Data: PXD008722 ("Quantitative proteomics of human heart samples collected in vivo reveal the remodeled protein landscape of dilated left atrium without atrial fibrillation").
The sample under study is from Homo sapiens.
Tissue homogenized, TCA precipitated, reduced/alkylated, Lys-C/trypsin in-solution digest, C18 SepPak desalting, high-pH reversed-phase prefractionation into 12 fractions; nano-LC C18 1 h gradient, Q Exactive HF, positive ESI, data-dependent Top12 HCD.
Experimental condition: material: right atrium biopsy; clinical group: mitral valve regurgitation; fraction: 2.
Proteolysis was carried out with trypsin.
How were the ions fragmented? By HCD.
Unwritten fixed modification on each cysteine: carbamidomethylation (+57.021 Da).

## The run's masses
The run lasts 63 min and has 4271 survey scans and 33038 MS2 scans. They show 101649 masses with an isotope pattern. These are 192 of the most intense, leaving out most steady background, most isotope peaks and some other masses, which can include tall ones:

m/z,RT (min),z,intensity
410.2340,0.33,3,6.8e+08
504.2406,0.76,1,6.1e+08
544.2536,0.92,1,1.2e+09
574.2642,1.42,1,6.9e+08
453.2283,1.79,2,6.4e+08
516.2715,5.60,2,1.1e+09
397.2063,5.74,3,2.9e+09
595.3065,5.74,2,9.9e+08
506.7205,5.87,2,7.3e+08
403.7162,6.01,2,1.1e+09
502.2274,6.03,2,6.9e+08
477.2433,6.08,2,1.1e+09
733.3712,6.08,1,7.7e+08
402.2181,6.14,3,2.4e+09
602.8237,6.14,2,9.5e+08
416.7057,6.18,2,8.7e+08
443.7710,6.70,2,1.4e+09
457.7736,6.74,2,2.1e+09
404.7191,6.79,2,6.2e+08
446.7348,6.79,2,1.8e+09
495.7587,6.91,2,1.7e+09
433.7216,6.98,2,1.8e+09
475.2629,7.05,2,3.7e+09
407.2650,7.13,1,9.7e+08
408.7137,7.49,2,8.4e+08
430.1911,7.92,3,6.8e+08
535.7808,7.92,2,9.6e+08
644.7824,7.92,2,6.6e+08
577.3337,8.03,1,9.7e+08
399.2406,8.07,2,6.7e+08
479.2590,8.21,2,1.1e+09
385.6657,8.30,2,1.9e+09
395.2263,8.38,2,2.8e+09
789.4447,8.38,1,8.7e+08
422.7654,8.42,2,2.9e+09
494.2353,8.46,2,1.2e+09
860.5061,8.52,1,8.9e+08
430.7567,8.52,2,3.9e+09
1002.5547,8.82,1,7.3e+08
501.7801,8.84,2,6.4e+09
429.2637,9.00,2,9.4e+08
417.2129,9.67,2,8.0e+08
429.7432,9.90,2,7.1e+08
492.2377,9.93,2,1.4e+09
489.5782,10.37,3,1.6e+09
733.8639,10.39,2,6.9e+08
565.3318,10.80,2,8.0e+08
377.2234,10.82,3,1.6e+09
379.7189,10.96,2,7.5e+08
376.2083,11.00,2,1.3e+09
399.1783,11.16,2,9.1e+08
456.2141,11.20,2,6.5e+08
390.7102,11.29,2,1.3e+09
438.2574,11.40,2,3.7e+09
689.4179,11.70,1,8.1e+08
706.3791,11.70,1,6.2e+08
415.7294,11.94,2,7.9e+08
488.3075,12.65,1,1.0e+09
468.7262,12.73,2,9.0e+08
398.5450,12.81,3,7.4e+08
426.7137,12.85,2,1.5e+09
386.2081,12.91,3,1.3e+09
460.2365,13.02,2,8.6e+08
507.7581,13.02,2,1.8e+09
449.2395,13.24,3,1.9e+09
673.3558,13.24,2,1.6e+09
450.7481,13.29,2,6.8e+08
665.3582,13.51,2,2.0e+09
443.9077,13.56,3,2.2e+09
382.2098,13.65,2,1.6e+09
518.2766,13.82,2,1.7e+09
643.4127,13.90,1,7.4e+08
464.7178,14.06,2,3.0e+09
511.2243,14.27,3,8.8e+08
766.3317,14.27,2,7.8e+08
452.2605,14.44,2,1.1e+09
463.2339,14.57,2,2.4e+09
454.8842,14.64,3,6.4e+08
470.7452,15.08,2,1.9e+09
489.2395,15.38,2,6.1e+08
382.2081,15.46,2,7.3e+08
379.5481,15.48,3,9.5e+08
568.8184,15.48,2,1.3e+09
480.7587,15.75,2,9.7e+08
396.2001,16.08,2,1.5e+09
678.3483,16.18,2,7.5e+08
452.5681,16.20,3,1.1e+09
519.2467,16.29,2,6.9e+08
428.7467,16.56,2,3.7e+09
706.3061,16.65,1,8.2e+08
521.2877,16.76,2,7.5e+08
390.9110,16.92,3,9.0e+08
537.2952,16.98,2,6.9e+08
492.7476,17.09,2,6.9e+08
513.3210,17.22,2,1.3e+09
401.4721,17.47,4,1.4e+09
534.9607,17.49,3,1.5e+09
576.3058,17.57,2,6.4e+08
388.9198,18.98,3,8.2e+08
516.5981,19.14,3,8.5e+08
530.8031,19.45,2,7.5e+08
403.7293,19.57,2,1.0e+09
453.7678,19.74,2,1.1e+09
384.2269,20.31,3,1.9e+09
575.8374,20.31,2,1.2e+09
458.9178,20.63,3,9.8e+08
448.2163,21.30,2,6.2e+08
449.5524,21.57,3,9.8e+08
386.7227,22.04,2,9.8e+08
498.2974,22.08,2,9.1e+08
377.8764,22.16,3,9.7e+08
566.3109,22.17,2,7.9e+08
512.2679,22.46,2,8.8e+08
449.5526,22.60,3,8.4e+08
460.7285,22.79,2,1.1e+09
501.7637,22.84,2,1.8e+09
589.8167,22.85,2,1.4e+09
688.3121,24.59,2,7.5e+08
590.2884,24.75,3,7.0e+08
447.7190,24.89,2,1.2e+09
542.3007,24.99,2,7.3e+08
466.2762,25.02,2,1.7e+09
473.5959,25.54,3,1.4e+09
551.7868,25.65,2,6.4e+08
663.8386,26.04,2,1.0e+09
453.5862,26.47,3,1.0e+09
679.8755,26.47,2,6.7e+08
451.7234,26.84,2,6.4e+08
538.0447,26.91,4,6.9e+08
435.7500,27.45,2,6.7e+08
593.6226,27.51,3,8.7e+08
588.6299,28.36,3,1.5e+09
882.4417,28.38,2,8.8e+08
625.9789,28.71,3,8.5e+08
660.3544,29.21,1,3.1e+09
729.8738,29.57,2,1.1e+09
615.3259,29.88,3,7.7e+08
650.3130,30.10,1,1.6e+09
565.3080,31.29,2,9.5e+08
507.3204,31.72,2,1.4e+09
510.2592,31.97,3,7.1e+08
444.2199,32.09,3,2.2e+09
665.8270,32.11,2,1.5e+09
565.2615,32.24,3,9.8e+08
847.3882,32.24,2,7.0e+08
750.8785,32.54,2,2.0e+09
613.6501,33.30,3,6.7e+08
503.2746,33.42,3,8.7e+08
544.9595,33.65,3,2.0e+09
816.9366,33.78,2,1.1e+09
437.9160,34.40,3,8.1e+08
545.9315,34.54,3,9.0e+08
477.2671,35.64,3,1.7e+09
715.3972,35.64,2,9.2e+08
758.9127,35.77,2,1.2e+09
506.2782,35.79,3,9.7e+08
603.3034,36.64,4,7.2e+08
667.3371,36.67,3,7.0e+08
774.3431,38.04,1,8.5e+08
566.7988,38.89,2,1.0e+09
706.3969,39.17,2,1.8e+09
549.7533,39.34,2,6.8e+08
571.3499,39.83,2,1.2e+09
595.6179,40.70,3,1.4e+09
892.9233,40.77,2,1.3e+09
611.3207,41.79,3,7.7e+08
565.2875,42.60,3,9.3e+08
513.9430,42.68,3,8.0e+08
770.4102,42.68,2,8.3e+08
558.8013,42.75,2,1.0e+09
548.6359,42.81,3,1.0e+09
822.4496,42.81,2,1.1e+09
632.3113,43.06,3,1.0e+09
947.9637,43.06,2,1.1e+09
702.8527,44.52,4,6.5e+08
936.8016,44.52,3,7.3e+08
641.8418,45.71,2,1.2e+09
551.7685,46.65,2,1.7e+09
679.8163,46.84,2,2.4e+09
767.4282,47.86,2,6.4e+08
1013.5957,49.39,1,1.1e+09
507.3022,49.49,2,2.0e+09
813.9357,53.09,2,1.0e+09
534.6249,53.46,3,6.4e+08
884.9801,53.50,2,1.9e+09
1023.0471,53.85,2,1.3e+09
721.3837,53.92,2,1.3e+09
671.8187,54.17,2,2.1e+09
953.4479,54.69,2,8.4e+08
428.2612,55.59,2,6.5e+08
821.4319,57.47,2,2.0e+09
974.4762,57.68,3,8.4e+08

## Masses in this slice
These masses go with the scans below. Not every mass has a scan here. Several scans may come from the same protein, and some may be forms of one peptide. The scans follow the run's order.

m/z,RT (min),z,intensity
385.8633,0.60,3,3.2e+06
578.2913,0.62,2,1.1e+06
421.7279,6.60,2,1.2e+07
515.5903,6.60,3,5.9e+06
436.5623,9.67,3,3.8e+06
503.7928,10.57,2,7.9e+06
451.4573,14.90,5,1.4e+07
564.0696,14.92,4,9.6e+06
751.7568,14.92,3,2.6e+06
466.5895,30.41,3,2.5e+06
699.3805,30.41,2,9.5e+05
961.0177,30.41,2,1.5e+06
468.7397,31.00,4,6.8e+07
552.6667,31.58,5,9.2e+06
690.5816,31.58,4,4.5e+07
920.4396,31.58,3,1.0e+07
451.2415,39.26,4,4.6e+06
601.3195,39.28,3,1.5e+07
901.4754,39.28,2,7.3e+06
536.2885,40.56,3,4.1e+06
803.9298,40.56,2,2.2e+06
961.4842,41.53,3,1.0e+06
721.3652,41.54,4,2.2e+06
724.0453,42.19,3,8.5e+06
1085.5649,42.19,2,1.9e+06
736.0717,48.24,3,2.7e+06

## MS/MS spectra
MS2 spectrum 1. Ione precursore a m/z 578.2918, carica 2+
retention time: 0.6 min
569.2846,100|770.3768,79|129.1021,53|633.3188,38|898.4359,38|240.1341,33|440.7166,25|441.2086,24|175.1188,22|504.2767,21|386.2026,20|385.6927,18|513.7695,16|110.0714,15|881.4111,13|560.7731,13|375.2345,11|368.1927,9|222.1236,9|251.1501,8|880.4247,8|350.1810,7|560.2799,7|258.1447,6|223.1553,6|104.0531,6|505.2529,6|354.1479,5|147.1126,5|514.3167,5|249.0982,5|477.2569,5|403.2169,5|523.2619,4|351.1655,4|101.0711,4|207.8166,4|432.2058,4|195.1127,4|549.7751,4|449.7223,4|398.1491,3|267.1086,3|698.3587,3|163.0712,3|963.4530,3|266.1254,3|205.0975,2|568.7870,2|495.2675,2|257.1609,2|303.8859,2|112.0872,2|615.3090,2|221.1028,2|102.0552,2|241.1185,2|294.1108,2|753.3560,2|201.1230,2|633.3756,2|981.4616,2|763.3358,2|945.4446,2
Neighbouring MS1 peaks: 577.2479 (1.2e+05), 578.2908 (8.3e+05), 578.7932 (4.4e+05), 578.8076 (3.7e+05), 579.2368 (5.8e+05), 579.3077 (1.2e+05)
Plausible peptides:
* EKQHEESLR: 0.99
Fragment ions:
101.0711 → Q immonium
102.0552 → a1
110.0714 → H immonium
112.0872 → R-NH3 immonium
175.1188 → y1
201.1230 → internal SL
240.1341 → b2-H2O
241.1185 → b2-NH3
249.0982 → internal HE-H2O
257.1609 → internal KQ
258.1447 → b2
266.1254 → internal QH
267.1086 → internal HE
368.1927 → b3-H2O
375.2345 → y3
385.6927 → y6++
386.2026 → b3
440.7166 → y7-H2O++
441.2086 → y7-NH3++
449.7223 → y7++
495.2675 → a4
504.2767 → y4
505.2529 → b4-H2O
513.7695 → y8++
523.2619 → b4
569.2846 → p-H2O++
615.3090 → y5-H2O
633.3188 → y5
753.3560 → y6-NH3
763.3358 → b6-H2O
770.3768 → y6
880.4247 → y7-H2O
881.4111 → y7-NH3
898.4359 → y7
963.4530 → b8-H2O
981.4616 → b8

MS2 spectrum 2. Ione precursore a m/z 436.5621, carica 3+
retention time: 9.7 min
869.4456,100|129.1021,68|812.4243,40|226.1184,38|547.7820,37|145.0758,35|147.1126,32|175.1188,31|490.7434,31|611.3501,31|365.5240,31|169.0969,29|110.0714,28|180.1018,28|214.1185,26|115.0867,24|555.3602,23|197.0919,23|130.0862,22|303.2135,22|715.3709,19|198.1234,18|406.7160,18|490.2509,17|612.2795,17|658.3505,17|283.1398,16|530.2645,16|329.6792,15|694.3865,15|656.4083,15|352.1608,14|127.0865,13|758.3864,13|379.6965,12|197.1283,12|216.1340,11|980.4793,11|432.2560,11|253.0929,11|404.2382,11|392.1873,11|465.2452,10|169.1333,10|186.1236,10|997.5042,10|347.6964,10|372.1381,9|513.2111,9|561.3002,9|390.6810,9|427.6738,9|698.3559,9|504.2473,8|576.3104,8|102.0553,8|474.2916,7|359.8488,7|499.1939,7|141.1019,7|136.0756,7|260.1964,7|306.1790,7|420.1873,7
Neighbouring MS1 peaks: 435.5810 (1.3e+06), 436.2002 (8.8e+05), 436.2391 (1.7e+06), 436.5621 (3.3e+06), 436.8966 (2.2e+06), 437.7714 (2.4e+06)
Plausible peptides:
* VNPQGPGPEEKR: 0.99
Fragment ions:
102.0553 → E immonium
175.1188 → y1
186.1236 → a2
197.0919 → b2-NH3
214.1185 → b2
283.1398 → internal PQG
303.2135 → y2
329.6792 → y5++
365.5240 → y10+++
406.7160 → y7++
432.2560 → y3
490.2509 → y9-H2O++
490.7434 → y9-NH3++
547.7820 → y10++
561.3002 → y4
658.3505 → y5
715.3709 → y6
812.4243 → y7
869.4456 → y8
980.4793 → y9-NH3
997.5042 → y9

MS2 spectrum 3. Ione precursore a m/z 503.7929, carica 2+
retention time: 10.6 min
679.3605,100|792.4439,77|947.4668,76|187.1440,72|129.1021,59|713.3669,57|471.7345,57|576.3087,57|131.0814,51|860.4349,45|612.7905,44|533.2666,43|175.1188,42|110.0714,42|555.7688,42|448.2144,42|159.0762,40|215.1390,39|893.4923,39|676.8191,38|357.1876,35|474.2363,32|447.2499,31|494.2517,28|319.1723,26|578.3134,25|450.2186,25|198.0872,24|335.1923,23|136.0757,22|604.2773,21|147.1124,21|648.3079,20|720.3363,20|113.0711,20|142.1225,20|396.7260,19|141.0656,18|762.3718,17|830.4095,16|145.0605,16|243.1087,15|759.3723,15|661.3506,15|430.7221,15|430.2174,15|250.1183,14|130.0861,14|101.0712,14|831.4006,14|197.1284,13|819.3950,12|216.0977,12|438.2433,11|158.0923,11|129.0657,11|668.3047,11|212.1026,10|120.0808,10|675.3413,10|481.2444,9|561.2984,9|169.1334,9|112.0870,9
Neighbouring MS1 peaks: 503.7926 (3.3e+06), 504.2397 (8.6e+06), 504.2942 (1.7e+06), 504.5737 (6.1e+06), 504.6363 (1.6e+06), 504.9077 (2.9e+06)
Plausible peptides:
* LTITKDTSK: 0.99
Fragment ions:
129.1021 → y1-H2O
130.0861 → y1-NH3
147.1124 → y1
187.1440 → a2
197.1284 → b2-H2O
215.1390 → b2
335.1923 → y3
396.7260 → y7++
438.2433 → y8-H2O++
447.2499 → y8++
450.2186 → y4
578.3134 → y5
661.3506 → y6-H2O
679.3605 → y6
792.4439 → y7
893.4923 → y8

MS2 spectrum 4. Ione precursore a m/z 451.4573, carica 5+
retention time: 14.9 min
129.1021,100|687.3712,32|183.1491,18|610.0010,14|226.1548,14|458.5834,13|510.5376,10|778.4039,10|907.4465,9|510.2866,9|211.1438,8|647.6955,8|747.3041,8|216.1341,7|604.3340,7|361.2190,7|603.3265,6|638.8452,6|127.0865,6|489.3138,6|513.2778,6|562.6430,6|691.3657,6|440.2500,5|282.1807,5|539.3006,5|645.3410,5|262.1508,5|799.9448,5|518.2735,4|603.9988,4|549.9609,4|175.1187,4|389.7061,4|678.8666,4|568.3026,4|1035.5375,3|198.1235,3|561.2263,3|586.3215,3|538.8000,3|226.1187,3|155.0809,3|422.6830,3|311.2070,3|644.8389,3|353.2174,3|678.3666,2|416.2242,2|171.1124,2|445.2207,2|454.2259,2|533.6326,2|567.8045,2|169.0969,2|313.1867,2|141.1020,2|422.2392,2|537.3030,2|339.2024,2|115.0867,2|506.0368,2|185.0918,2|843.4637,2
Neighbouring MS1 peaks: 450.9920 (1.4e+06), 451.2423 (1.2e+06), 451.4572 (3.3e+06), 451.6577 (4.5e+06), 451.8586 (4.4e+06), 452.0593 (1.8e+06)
Plausible peptides:
* SKPLAASPKPAGLKESSDKVSR: 0.99
Fragment ions:
141.1020 → internal PA-CO
169.0969 → internal PA
171.1124 → internal GL
175.1187 → y1
183.1491 → internal PL-CO
185.0918 → internal SP
198.1235 → b2-H2O
211.1438 → internal PL
216.1341 → b2
226.1187 → internal PAG
226.1548 → internal KP
262.1508 → y2
282.1807 → internal PLA
313.1867 → b3
339.2024 → internal PAGL
353.2174 → internal PLAA
361.2190 → y3
389.7061 → y7++
440.2500 → internal PLAAS
445.2207 → y8-H2O++
454.2259 → y8++
458.5834 → y13+++
489.3138 → y4
518.2735 → y9++
533.6326 → y15+++
537.3030 → internal PLAASP
562.6430 → y16+++
586.3215 → y17+++
603.3265 → y11++
604.3340 → y5
610.0010 → y18+++
638.8452 → y12++
647.6955 → y19+++
678.3666 → y13-H2O++
678.8666 → y13-H2O++ 13C
687.3712 → y13++
691.3657 → y6
778.4039 → y7
799.9448 → y15++
843.4637 → y16++
907.4465 → y8
1035.5375 → y9

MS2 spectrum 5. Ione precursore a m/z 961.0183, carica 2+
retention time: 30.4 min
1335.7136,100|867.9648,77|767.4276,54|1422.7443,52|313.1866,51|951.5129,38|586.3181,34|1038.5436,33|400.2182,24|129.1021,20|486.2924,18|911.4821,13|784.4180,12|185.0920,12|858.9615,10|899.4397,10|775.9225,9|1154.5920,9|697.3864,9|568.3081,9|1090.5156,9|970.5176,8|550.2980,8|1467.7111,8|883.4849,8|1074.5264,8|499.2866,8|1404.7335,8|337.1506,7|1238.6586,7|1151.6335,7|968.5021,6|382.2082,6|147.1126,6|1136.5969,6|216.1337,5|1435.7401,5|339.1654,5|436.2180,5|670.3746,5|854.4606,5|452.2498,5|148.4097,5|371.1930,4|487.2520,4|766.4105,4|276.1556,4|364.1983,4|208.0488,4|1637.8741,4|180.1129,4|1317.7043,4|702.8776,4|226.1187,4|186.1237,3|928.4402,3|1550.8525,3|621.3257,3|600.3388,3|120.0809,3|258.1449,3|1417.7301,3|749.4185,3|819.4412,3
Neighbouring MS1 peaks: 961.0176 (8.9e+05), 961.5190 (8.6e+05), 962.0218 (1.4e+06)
Plausible peptides:
* VSPSKSPSLSPSPPSPLEK: 0.99
Fragment ions:
129.1021 → y1-H2O
147.1126 → y1
185.0920 → internal SP
216.1337 → internal SK
258.1449 → y2-H2O
276.1556 → y2
313.1866 → internal PSK
371.1930 → b4
400.2182 → internal SPSK
486.2924 → y4
499.2866 → b5
568.3081 → b6-H2O
586.3181 → b6
621.3257 → internal PPSPLE
670.3746 → y6
702.8776 → y14-H2O++
749.4185 → y7-H2O
767.4276 → y7
775.9225 → y15++
819.4412 → y16++
854.4606 → y8
858.9615 → y17-H2O++
867.9648 → y17++
883.4849 → b9
911.4821 → y18++
951.5129 → y9
970.5176 → b10
1038.5436 → y10
1136.5969 → b12-H2O
1151.6335 → y11
1238.6586 → y12
1317.7043 → y13-H2O
1335.7136 → y13
1404.7335 → y14-H2O
1417.7301 → b15-H2O
1422.7443 → y14
1435.7401 → b15
1550.8525 → y15
1637.8741 → y16

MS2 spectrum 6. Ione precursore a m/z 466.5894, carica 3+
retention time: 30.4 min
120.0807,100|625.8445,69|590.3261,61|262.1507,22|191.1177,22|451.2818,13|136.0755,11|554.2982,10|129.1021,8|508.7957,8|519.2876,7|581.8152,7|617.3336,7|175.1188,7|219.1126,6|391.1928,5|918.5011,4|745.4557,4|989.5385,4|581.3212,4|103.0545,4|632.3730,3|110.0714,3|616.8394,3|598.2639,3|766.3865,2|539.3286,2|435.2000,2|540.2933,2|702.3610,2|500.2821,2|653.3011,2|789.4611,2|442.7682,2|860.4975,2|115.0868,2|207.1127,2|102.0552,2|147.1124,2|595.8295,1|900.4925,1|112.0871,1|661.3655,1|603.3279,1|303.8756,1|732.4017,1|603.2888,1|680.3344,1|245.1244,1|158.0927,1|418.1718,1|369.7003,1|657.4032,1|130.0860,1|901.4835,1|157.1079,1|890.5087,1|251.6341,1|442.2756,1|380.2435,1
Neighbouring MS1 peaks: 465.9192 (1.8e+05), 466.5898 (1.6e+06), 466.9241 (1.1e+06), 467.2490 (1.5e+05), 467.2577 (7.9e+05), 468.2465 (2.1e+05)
Plausible peptides:
* FAYDRLIKESR: 0.99
Fragment ions:
102.0552 → E immonium
112.0871 → R-NH3 immonium
120.0807 → F immonium
136.0755 → Y immonium
157.1079 → y1-H2O
158.0927 → y1-NH3
175.1188 → y1
191.1177 → a2
219.1126 → b2
245.1244 → y2-NH3
251.6341 → y4-NH3++
262.1507 → y2
391.1928 → y3
435.2000 → internal YDR
442.2756 → y7-H2O++
442.7682 → y7-NH3++
451.2818 → y7++
500.2821 → y8-NH3++
508.7957 → y8++
519.2876 → y4
581.3212 → y9-H2O++
581.8152 → y9-NH3++
590.3261 → y9++
616.8394 → y10-H2O++
617.3336 → y10-NH3++
625.8445 → y10++
632.3730 → y5
653.3011 → b5
745.4557 → y6
766.3865 → b6

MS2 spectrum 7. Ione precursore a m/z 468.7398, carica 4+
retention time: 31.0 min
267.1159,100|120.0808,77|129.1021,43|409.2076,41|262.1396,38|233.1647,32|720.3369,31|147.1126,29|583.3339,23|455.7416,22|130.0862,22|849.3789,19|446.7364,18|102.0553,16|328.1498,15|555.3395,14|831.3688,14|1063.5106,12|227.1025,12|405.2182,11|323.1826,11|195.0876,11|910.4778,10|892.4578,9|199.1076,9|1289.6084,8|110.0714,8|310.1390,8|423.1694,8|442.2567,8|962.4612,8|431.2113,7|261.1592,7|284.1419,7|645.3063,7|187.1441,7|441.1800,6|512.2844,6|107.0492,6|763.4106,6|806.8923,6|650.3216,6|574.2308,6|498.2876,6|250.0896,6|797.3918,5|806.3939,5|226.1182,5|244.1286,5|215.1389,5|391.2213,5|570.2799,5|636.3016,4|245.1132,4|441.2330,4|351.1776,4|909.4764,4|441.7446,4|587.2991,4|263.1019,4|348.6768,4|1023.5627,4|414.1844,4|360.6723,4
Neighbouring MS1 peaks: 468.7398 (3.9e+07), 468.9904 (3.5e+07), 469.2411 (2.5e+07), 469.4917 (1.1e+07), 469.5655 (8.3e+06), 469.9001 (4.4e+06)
Plausible peptides: no peptide assigned

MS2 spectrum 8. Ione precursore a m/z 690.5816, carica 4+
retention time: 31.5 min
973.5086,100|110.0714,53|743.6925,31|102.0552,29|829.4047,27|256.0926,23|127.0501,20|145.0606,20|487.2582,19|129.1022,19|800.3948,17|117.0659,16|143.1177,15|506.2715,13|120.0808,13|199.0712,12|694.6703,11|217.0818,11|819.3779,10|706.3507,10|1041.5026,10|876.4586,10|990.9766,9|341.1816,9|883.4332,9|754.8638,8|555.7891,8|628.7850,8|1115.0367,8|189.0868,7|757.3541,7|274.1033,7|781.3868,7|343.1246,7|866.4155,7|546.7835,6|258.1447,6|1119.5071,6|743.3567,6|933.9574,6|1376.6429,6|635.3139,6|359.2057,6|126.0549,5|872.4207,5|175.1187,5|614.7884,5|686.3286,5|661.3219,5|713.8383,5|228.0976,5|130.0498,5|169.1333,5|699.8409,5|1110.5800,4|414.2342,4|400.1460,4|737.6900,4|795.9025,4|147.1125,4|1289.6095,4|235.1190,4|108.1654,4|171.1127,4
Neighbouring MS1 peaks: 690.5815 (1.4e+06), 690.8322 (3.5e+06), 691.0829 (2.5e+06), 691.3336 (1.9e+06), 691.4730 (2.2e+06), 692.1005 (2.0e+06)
Plausible peptides:
* GSESGIFTNTKESSSHHPGIAEFPSR: 0.99
Fragment ions:
102.0552 → E immonium
110.0714 → H immonium
117.0659 → a2
120.0808 → F immonium
127.0501 → b2-H2O
143.1177 → internal GI-CO
145.0606 → b2
171.1127 → internal GI
175.1187 → y1
189.0868 → internal SE-CO
199.0712 → internal SE-H2O
217.0818 → internal SE
235.1190 → internal HP
256.0926 → b3-H2O
258.1447 → internal KE
274.1033 → b3
343.1246 → b4-H2O
359.2057 → y3
400.1460 → b5-H2O
487.2582 → y9++
506.2715 → y4
546.7835 → y10-H2O++
555.7891 → y10++
635.3139 → y5
686.3286 → p-NH3++++
694.6703 → y19+++
706.3507 → y6
743.6925 → y20+++
754.8638 → y14++
781.3868 → y21+++
800.3948 → y22+++
819.3779 → y15++
829.4047 → y23+++
872.4207 → y24+++
876.4586 → y8
883.4332 → y16++
933.9574 → y17++
973.5086 → y9
990.9766 → y18++
1041.5026 → y19++
1115.0367 → y20++

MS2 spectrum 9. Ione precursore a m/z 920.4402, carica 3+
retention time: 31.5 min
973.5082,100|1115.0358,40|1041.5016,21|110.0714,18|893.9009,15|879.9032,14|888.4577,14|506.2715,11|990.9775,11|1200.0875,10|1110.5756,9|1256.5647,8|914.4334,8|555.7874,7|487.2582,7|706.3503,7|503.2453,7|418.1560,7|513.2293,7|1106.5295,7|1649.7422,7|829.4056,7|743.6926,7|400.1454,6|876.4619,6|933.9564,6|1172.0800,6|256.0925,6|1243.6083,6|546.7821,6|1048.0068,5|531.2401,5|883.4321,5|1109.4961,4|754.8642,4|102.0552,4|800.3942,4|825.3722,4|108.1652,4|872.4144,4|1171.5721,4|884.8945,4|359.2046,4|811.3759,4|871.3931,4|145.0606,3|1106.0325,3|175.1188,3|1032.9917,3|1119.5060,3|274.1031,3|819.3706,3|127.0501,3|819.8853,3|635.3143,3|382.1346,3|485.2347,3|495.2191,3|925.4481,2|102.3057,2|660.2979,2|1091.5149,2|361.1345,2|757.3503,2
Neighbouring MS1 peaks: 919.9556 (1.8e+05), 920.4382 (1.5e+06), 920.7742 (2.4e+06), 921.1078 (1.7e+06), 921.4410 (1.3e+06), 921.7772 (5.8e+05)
The same neutral mass as scan 8, at another charge and at about the same time. The peaks in common include scan 8's y14++, y16++, y17++, y18++, y19++, y20++, y23+++ and y24+++.
Plausible peptides:
* GSESGIFTNTKESSSHHPGIAEFPSR: 0.99
Fragment ions:
102.0552 → E immonium
110.0714 → H immonium
127.0501 → b2-H2O
145.0606 → b2
175.1188 → y1
256.0925 → b3-H2O
274.1031 → b3
359.2046 → y3
361.1345 → b4
400.1454 → b5-H2O
418.1560 → b5
487.2582 → y9++
503.2453 → a6
506.2715 → y4
513.2293 → b6-H2O
531.2401 → b6
546.7821 → y10-H2O++
555.7874 → y10++
635.3143 → y5
660.2979 → b7-H2O
706.3503 → y6
754.8642 → y14++
825.3722 → b16++
829.4056 → y23+++
872.4144 → y24+++
876.4619 → y8
883.4321 → y16++
884.8945 → b17-H2O++
893.9009 → b17++
914.4334 → p-H2O+++
925.4481 → y17-NH3++
933.9564 → y17++
973.5082 → y9
990.9775 → y18++
1032.9917 → y19-NH3++
1041.5016 → y19++
1106.0325 → y20-H2O++
1106.5295 → y20-NH3++
1110.5756 → y10
1115.0358 → y20++
1171.5721 → y21++
1172.0800 → y21++ 13C
1200.0875 → y22++
1243.6083 → y23++
1649.7422 → b16

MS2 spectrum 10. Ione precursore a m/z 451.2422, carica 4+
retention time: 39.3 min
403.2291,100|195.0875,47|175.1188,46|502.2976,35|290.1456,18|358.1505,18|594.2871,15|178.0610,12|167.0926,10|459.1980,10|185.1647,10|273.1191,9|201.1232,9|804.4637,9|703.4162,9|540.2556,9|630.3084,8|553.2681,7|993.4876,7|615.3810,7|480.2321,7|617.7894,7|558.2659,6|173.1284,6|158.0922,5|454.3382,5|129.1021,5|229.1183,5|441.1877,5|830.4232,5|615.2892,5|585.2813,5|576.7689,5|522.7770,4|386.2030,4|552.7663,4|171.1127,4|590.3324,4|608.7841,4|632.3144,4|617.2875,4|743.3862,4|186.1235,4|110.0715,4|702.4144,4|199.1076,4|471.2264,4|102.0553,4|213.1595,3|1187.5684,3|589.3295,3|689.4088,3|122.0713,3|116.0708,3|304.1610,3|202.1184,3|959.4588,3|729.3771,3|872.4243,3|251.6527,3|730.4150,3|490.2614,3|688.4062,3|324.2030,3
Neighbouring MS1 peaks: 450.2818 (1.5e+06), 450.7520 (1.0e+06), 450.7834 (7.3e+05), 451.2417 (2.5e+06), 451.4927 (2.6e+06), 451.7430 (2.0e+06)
Plausible peptides:
* GHYTVGKESIDLVLDR: 0.99
Fragment ions:
102.0553 → E immonium
110.0715 → H immonium
158.0922 → y1-NH3
167.0926 → a2
173.1284 → internal TV-CO
175.1188 → y1
185.1647 → internal LV-CO
186.1235 → internal GK
195.0875 → b2
201.1232 → internal TV
202.1184 → y3++
213.1595 → internal LV
229.1183 → internal ID
251.6527 → y4++
273.1191 → y2-NH3
290.1456 → y2
358.1505 → b3
386.2030 → y3-NH3
403.2291 → y3
441.1877 → b4-H2O
459.1980 → b4
471.2264 → b9-H2O++
480.2321 → b9++
502.2976 → y4
540.2556 → b5-H2O
558.2659 → b5
585.2813 → b11-H2O++
594.2871 → b11++
615.2892 → b6
615.3810 → y5
730.4150 → y6
743.3862 → b7
872.4243 → b8
959.4588 → b9
1187.5684 → b11

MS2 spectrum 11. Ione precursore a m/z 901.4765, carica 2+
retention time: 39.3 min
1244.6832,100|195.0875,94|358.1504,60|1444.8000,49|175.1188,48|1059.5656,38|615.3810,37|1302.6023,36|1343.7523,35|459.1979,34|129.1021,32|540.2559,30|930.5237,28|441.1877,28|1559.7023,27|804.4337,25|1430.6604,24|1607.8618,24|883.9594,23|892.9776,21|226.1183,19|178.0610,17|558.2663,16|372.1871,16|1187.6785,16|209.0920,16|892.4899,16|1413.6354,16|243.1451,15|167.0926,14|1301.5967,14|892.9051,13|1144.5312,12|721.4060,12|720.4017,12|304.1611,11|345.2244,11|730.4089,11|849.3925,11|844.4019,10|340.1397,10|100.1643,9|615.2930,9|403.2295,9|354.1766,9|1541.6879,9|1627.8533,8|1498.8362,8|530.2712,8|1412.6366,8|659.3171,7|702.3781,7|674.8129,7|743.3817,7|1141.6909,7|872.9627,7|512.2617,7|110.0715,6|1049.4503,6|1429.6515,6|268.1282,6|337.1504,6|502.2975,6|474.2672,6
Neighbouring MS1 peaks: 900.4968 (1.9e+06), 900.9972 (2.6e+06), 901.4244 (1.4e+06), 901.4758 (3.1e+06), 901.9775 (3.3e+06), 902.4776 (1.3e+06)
The same neutral mass as scan 10, at another charge and at about the same time. Shared peaks include scan 10's b5, b6, b7, y1, y3, y4, y5 and y6.
Plausible peptides:
* GHYTVGKESIDLVLDR: 0.99
Fragment ions:
110.0715 → H immonium
167.0926 → a2
175.1188 → y1
195.0875 → b2
340.1397 → b3-H2O
358.1504 → b3
403.2295 → y3
441.1877 → b4-H2O
459.1979 → b4
502.2975 → y4
530.2712 → a5
540.2559 → b5-H2O
558.2663 → b5
615.2930 → b6
615.3810 → y5
730.4089 → y6
743.3817 → b7
804.4337 → y14++
872.9627 → y15++
930.5237 → y8
1059.5656 → y9
1244.6832 → y11
1343.7523 → y12
1444.8000 → y13
1607.8618 → y14

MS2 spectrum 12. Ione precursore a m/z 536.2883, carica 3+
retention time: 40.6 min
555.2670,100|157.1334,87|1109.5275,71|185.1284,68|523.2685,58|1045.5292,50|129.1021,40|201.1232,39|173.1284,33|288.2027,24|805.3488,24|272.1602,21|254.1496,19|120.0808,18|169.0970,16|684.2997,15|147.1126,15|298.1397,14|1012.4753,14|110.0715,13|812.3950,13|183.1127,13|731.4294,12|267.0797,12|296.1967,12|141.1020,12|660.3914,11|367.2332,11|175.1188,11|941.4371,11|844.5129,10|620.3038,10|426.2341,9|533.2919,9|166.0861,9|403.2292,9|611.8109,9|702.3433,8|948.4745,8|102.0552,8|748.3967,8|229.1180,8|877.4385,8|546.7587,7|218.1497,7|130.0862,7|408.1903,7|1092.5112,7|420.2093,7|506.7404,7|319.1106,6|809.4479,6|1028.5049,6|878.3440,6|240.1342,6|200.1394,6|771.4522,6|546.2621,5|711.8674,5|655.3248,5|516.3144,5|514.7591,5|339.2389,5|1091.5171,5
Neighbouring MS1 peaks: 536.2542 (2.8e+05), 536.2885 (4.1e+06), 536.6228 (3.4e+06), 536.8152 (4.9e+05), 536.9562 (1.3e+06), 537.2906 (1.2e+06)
Plausible peptides:
* LALSIPAEKFENM[+15.9949]K: 0.99
Fragment ions:
102.0552 → E immonium
120.0808 → F immonium
129.1021 → y1-H2O
130.0862 → y1-NH3
141.1020 → internal PA-CO
147.1126 → y1
157.1334 → a2
169.0970 → internal PA
173.1284 → internal LS-CO
183.1127 → internal LS-H2O
185.1284 → b2
201.1232 → internal LS
254.1496 → internal ALS-H2O
272.1602 → internal ALS
298.1397 → internal PAE
367.2332 → b4-H2O
408.1903 → y3
426.2341 → internal PAEK
506.7404 → y8++
523.2685 → y9-CH4SO++
546.2621 → y9-H2O++
546.7587 → y9-NH3++
555.2670 → y9++
611.8109 → y10++
620.3038 → y5-CH4SO
655.3248 → y11++
684.2997 → y5
702.3433 → internal PAEKFE
711.8674 → y12++
748.3967 → y6-CH4SO
812.3950 → y6
877.4385 → y7-CH4SO
941.4371 → y7
948.4745 → y8-CH4SO
1012.4753 → y8
1045.5292 → y9-CH4SO
1091.5171 → y9-H2O
1109.5275 → y9

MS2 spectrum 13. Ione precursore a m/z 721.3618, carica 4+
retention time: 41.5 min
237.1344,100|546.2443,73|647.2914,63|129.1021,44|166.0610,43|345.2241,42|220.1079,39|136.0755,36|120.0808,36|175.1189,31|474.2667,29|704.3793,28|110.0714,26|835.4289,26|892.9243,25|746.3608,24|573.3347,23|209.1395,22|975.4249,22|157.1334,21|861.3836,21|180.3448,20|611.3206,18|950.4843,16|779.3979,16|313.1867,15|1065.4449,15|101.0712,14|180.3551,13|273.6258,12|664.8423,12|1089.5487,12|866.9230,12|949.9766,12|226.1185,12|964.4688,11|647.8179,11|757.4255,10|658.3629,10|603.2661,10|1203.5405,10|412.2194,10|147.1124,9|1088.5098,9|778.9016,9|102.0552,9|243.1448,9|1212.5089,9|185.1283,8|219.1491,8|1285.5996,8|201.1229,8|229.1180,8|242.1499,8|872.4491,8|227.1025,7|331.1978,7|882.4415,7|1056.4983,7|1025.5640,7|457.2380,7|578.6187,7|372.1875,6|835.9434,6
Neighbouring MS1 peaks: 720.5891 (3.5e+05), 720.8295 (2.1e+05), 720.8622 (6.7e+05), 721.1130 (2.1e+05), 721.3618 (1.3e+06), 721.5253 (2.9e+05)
Plausible peptides:
* VHPEGKFVVDVDKN[+0.9840]IDINDVTPNCR isolated at M+1: 0.65
* VHPEGKFVVDVDKNIDINDVTPNCR isolated at M+2: 0.25
The 1 Da shift has two readings: isotope or deamidation.
Fragment ions for the leading candidate:
102.0552 → E immonium
110.0714 → H immonium
120.0808 → F immonium
175.1189 → y1
209.1395 → a2
237.1344 → b2
273.6258 → y4++
412.2194 → internal PEGK
546.2443 → y4
647.2914 → y5
746.3608 → y6
779.3979 → b21+++
861.3836 → y7
975.4249 → y8
1088.5098 → y9
1203.5405 → y10

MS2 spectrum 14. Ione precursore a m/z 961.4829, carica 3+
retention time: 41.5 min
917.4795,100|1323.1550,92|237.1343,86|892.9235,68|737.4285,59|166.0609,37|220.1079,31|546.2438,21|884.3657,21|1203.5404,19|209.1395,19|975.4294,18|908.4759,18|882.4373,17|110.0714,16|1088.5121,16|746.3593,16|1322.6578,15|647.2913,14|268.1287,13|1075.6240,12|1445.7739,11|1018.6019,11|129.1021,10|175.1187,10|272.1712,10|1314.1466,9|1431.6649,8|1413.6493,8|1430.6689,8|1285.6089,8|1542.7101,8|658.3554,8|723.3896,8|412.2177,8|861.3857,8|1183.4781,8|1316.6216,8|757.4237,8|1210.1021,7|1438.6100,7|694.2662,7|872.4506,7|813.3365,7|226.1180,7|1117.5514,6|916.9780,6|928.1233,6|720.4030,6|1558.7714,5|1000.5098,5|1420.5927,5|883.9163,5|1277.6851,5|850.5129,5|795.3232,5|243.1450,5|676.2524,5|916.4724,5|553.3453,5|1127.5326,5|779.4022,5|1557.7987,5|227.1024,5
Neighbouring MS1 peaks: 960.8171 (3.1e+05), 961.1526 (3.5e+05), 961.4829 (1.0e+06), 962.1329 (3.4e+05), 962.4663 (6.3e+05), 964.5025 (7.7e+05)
Plausible peptides:
* VHPEGKFVVDVDKNIDINDVTPNCR isolated at M+2: 0.80
* VHPEGKFVVDVDKN[+0.9840]IDINDVTPNCR isolated at M+1: 0.20
The 1 Da shift has two readings: isotope or deamidation.
Fragment ions for the leading candidate:
110.0714 → H immonium
175.1187 → y1
209.1395 → a2
237.1343 → b2
412.2177 → internal PEGK
546.2438 → y4
647.2913 → y5
658.3554 → internal PEGKFV
746.3593 → y6
861.3857 → y7
975.4294 → y8
1088.5121 → y9
1203.5404 → y10
1314.1466 → y23-NH3++
1316.6216 → y11
1413.6493 → y12-NH3
1430.6689 → y12
1431.6649 → y12 13C
1558.7714 → y13

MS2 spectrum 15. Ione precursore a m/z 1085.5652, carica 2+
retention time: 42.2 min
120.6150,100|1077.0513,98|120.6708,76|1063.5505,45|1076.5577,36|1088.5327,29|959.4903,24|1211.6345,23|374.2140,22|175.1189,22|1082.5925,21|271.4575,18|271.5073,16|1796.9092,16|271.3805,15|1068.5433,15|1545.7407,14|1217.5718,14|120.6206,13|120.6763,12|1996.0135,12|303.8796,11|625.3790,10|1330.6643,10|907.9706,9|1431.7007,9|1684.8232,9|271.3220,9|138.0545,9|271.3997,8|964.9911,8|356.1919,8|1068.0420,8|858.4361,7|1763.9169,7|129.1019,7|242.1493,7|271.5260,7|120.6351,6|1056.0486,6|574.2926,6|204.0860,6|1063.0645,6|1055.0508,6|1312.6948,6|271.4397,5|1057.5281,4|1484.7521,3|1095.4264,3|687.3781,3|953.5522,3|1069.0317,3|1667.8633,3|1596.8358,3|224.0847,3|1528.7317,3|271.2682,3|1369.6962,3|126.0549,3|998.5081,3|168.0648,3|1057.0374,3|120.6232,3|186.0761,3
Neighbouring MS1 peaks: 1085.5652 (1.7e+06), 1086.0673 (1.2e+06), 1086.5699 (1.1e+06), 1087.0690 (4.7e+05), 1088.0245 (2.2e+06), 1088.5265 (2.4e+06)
Plausible peptides:
* LQNIRNTIEETGNLAEQAR: 0.99
Fragment ions:
175.1189 → y1
242.1493 → b2
356.1919 → b3
374.2140 → y3
574.2926 → y5
625.3790 → b5
687.3781 → y6
858.4361 → y8
907.9706 → y16++
953.5522 → b8
959.4903 → y9
964.9911 → y17++
998.5081 → b18++
1076.5577 → p-H2O++
1077.0513 → p-NH3++
1082.5925 → b9
1088.5327 → y10
1211.6345 → b10
1217.5718 → y11
1312.6948 → b11
1330.6643 → y12
1369.6962 → b12
1431.7007 → y13
1528.7317 → y14-NH3
1545.7407 → y14
1596.8358 → b14
1667.8633 → b15
1684.8232 → y15-NH3
1796.9092 → b16
1996.0135 → b18

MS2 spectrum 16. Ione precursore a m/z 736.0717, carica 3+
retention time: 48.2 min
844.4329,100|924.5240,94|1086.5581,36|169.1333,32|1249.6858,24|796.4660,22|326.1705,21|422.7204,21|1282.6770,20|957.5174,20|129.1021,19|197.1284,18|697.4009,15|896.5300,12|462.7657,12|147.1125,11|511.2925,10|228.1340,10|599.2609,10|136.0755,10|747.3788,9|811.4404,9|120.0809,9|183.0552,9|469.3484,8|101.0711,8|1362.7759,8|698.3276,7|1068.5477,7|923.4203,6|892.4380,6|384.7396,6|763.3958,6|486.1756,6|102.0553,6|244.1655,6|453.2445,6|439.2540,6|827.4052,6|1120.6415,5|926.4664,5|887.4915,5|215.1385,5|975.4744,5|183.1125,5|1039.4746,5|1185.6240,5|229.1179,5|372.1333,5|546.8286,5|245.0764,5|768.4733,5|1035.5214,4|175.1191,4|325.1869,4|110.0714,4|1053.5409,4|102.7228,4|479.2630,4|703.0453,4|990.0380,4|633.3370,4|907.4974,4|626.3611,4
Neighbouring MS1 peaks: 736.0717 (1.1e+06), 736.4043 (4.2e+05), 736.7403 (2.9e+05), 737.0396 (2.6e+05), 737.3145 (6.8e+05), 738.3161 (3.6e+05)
Plausible peptides:
* LNALREVQPVELPNCNLVK: 0.99
Fragment ions:
101.0711 → Q immonium
102.0553 → E immonium
129.1021 → y1-H2O
147.1125 → y1
169.1333 → internal PV-CO
197.1284 → internal PV
228.1340 → b2
229.1179 → internal EV
325.1869 → internal VQP
326.1705 → internal PVE
372.1333 → internal PNC
422.7204 → y7++
439.2540 → internal PVEL
462.7657 → b8++
479.2630 → y8++
486.1756 → internal PNCN
511.2925 → b9++
599.2609 → internal PNCNL
633.3370 → y5
697.4009 → b6
698.3276 → internal PNCNLV
747.3788 → y6
768.4733 → a7
796.4660 → b7
827.4052 → y7-NH3
844.4329 → y7
896.5300 → a8
907.4974 → b8-NH3
924.5240 → b8
957.5174 → y8
990.0380 → y17++
1068.5477 → y9-H2O
1086.5581 → y9
1120.6415 → b10
1185.6240 → y10
1249.6858 → b11
1282.6770 → y11
1362.7759 → b12

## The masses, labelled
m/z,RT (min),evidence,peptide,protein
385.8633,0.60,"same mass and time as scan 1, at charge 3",EKQHEESLR,UACA
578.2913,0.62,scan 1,EKQHEESLR,UACA
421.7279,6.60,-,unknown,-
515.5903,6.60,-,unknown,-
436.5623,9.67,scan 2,VNPQGPGPEEKR,GPC1
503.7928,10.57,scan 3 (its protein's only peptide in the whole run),LTITKDTSK,IGHV2-5 (rests on one peptide)
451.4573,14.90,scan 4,SKPLAASPKPAGLKESSDKVSR,MAP1B
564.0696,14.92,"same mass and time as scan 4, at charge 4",SKPLAASPKPAGLKESSDKVSR,MAP1B
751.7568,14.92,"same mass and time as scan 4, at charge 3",SKPLAASPKPAGLKESSDKVSR,MAP1B
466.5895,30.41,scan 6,FAYDRLIKESR,COL6A2
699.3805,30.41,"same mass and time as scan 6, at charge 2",FAYDRLIKESR,COL6A2
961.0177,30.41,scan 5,VSPSKSPSLSPSPPSPLEK,MAP1B
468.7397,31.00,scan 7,unknown,-
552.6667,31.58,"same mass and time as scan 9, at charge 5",GSESGIFTNTKESSSHHPGIAEFPSR,FGA
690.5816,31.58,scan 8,GSESGIFTNTKESSSHHPGIAEFPSR,FGA
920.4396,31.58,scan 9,GSESGIFTNTKESSSHHPGIAEFPSR,FGA
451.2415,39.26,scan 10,GHYTVGKESIDLVLDR,TUBA8
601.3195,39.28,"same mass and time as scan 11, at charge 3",GHYTVGKESIDLVLDR,TUBA8
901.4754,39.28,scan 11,GHYTVGKESIDLVLDR,TUBA8
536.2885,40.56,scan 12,LALSIPAEKFENM[+15.9949]K,UACA
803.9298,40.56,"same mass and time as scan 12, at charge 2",LALSIPAEKFENM[+15.9949]K,UACA
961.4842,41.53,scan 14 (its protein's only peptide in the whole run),VHPEGKFVVDVDKNIDINDVTPNCR isolated at M+2 (uncertain),PSMC5 (rests on one peptide)
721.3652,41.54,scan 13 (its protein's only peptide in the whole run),VHPEGKFVVDVDKN[+0.9840]IDINDVTPNCR isolated at M+1 (uncertain),PSMC5 (rests on one peptide)
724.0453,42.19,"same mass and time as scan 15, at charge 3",LQNIRNTIEETGNLAEQAR,LAMC1
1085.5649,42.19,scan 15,LQNIRNTIEETGNLAEQAR,LAMC1
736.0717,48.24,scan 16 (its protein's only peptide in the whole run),LNALREVQPVELPNCNLVK,PON1 (rests on one peptide)

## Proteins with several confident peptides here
- Scans 1 and 12: 2 peptides of Uveal autoantigen with coiled-coil domains and ankyrin repeats (UACA, Q9BZF9). These scans cover residues 356-364 and 623-636 of its 1416 residues.
- Scans 4 and 5: 2 peptides of Microtubule-associated protein 1B (MAP1B, P46821). These scans cover residues 1251-1269 and 2265-2286 of its 2468 residues.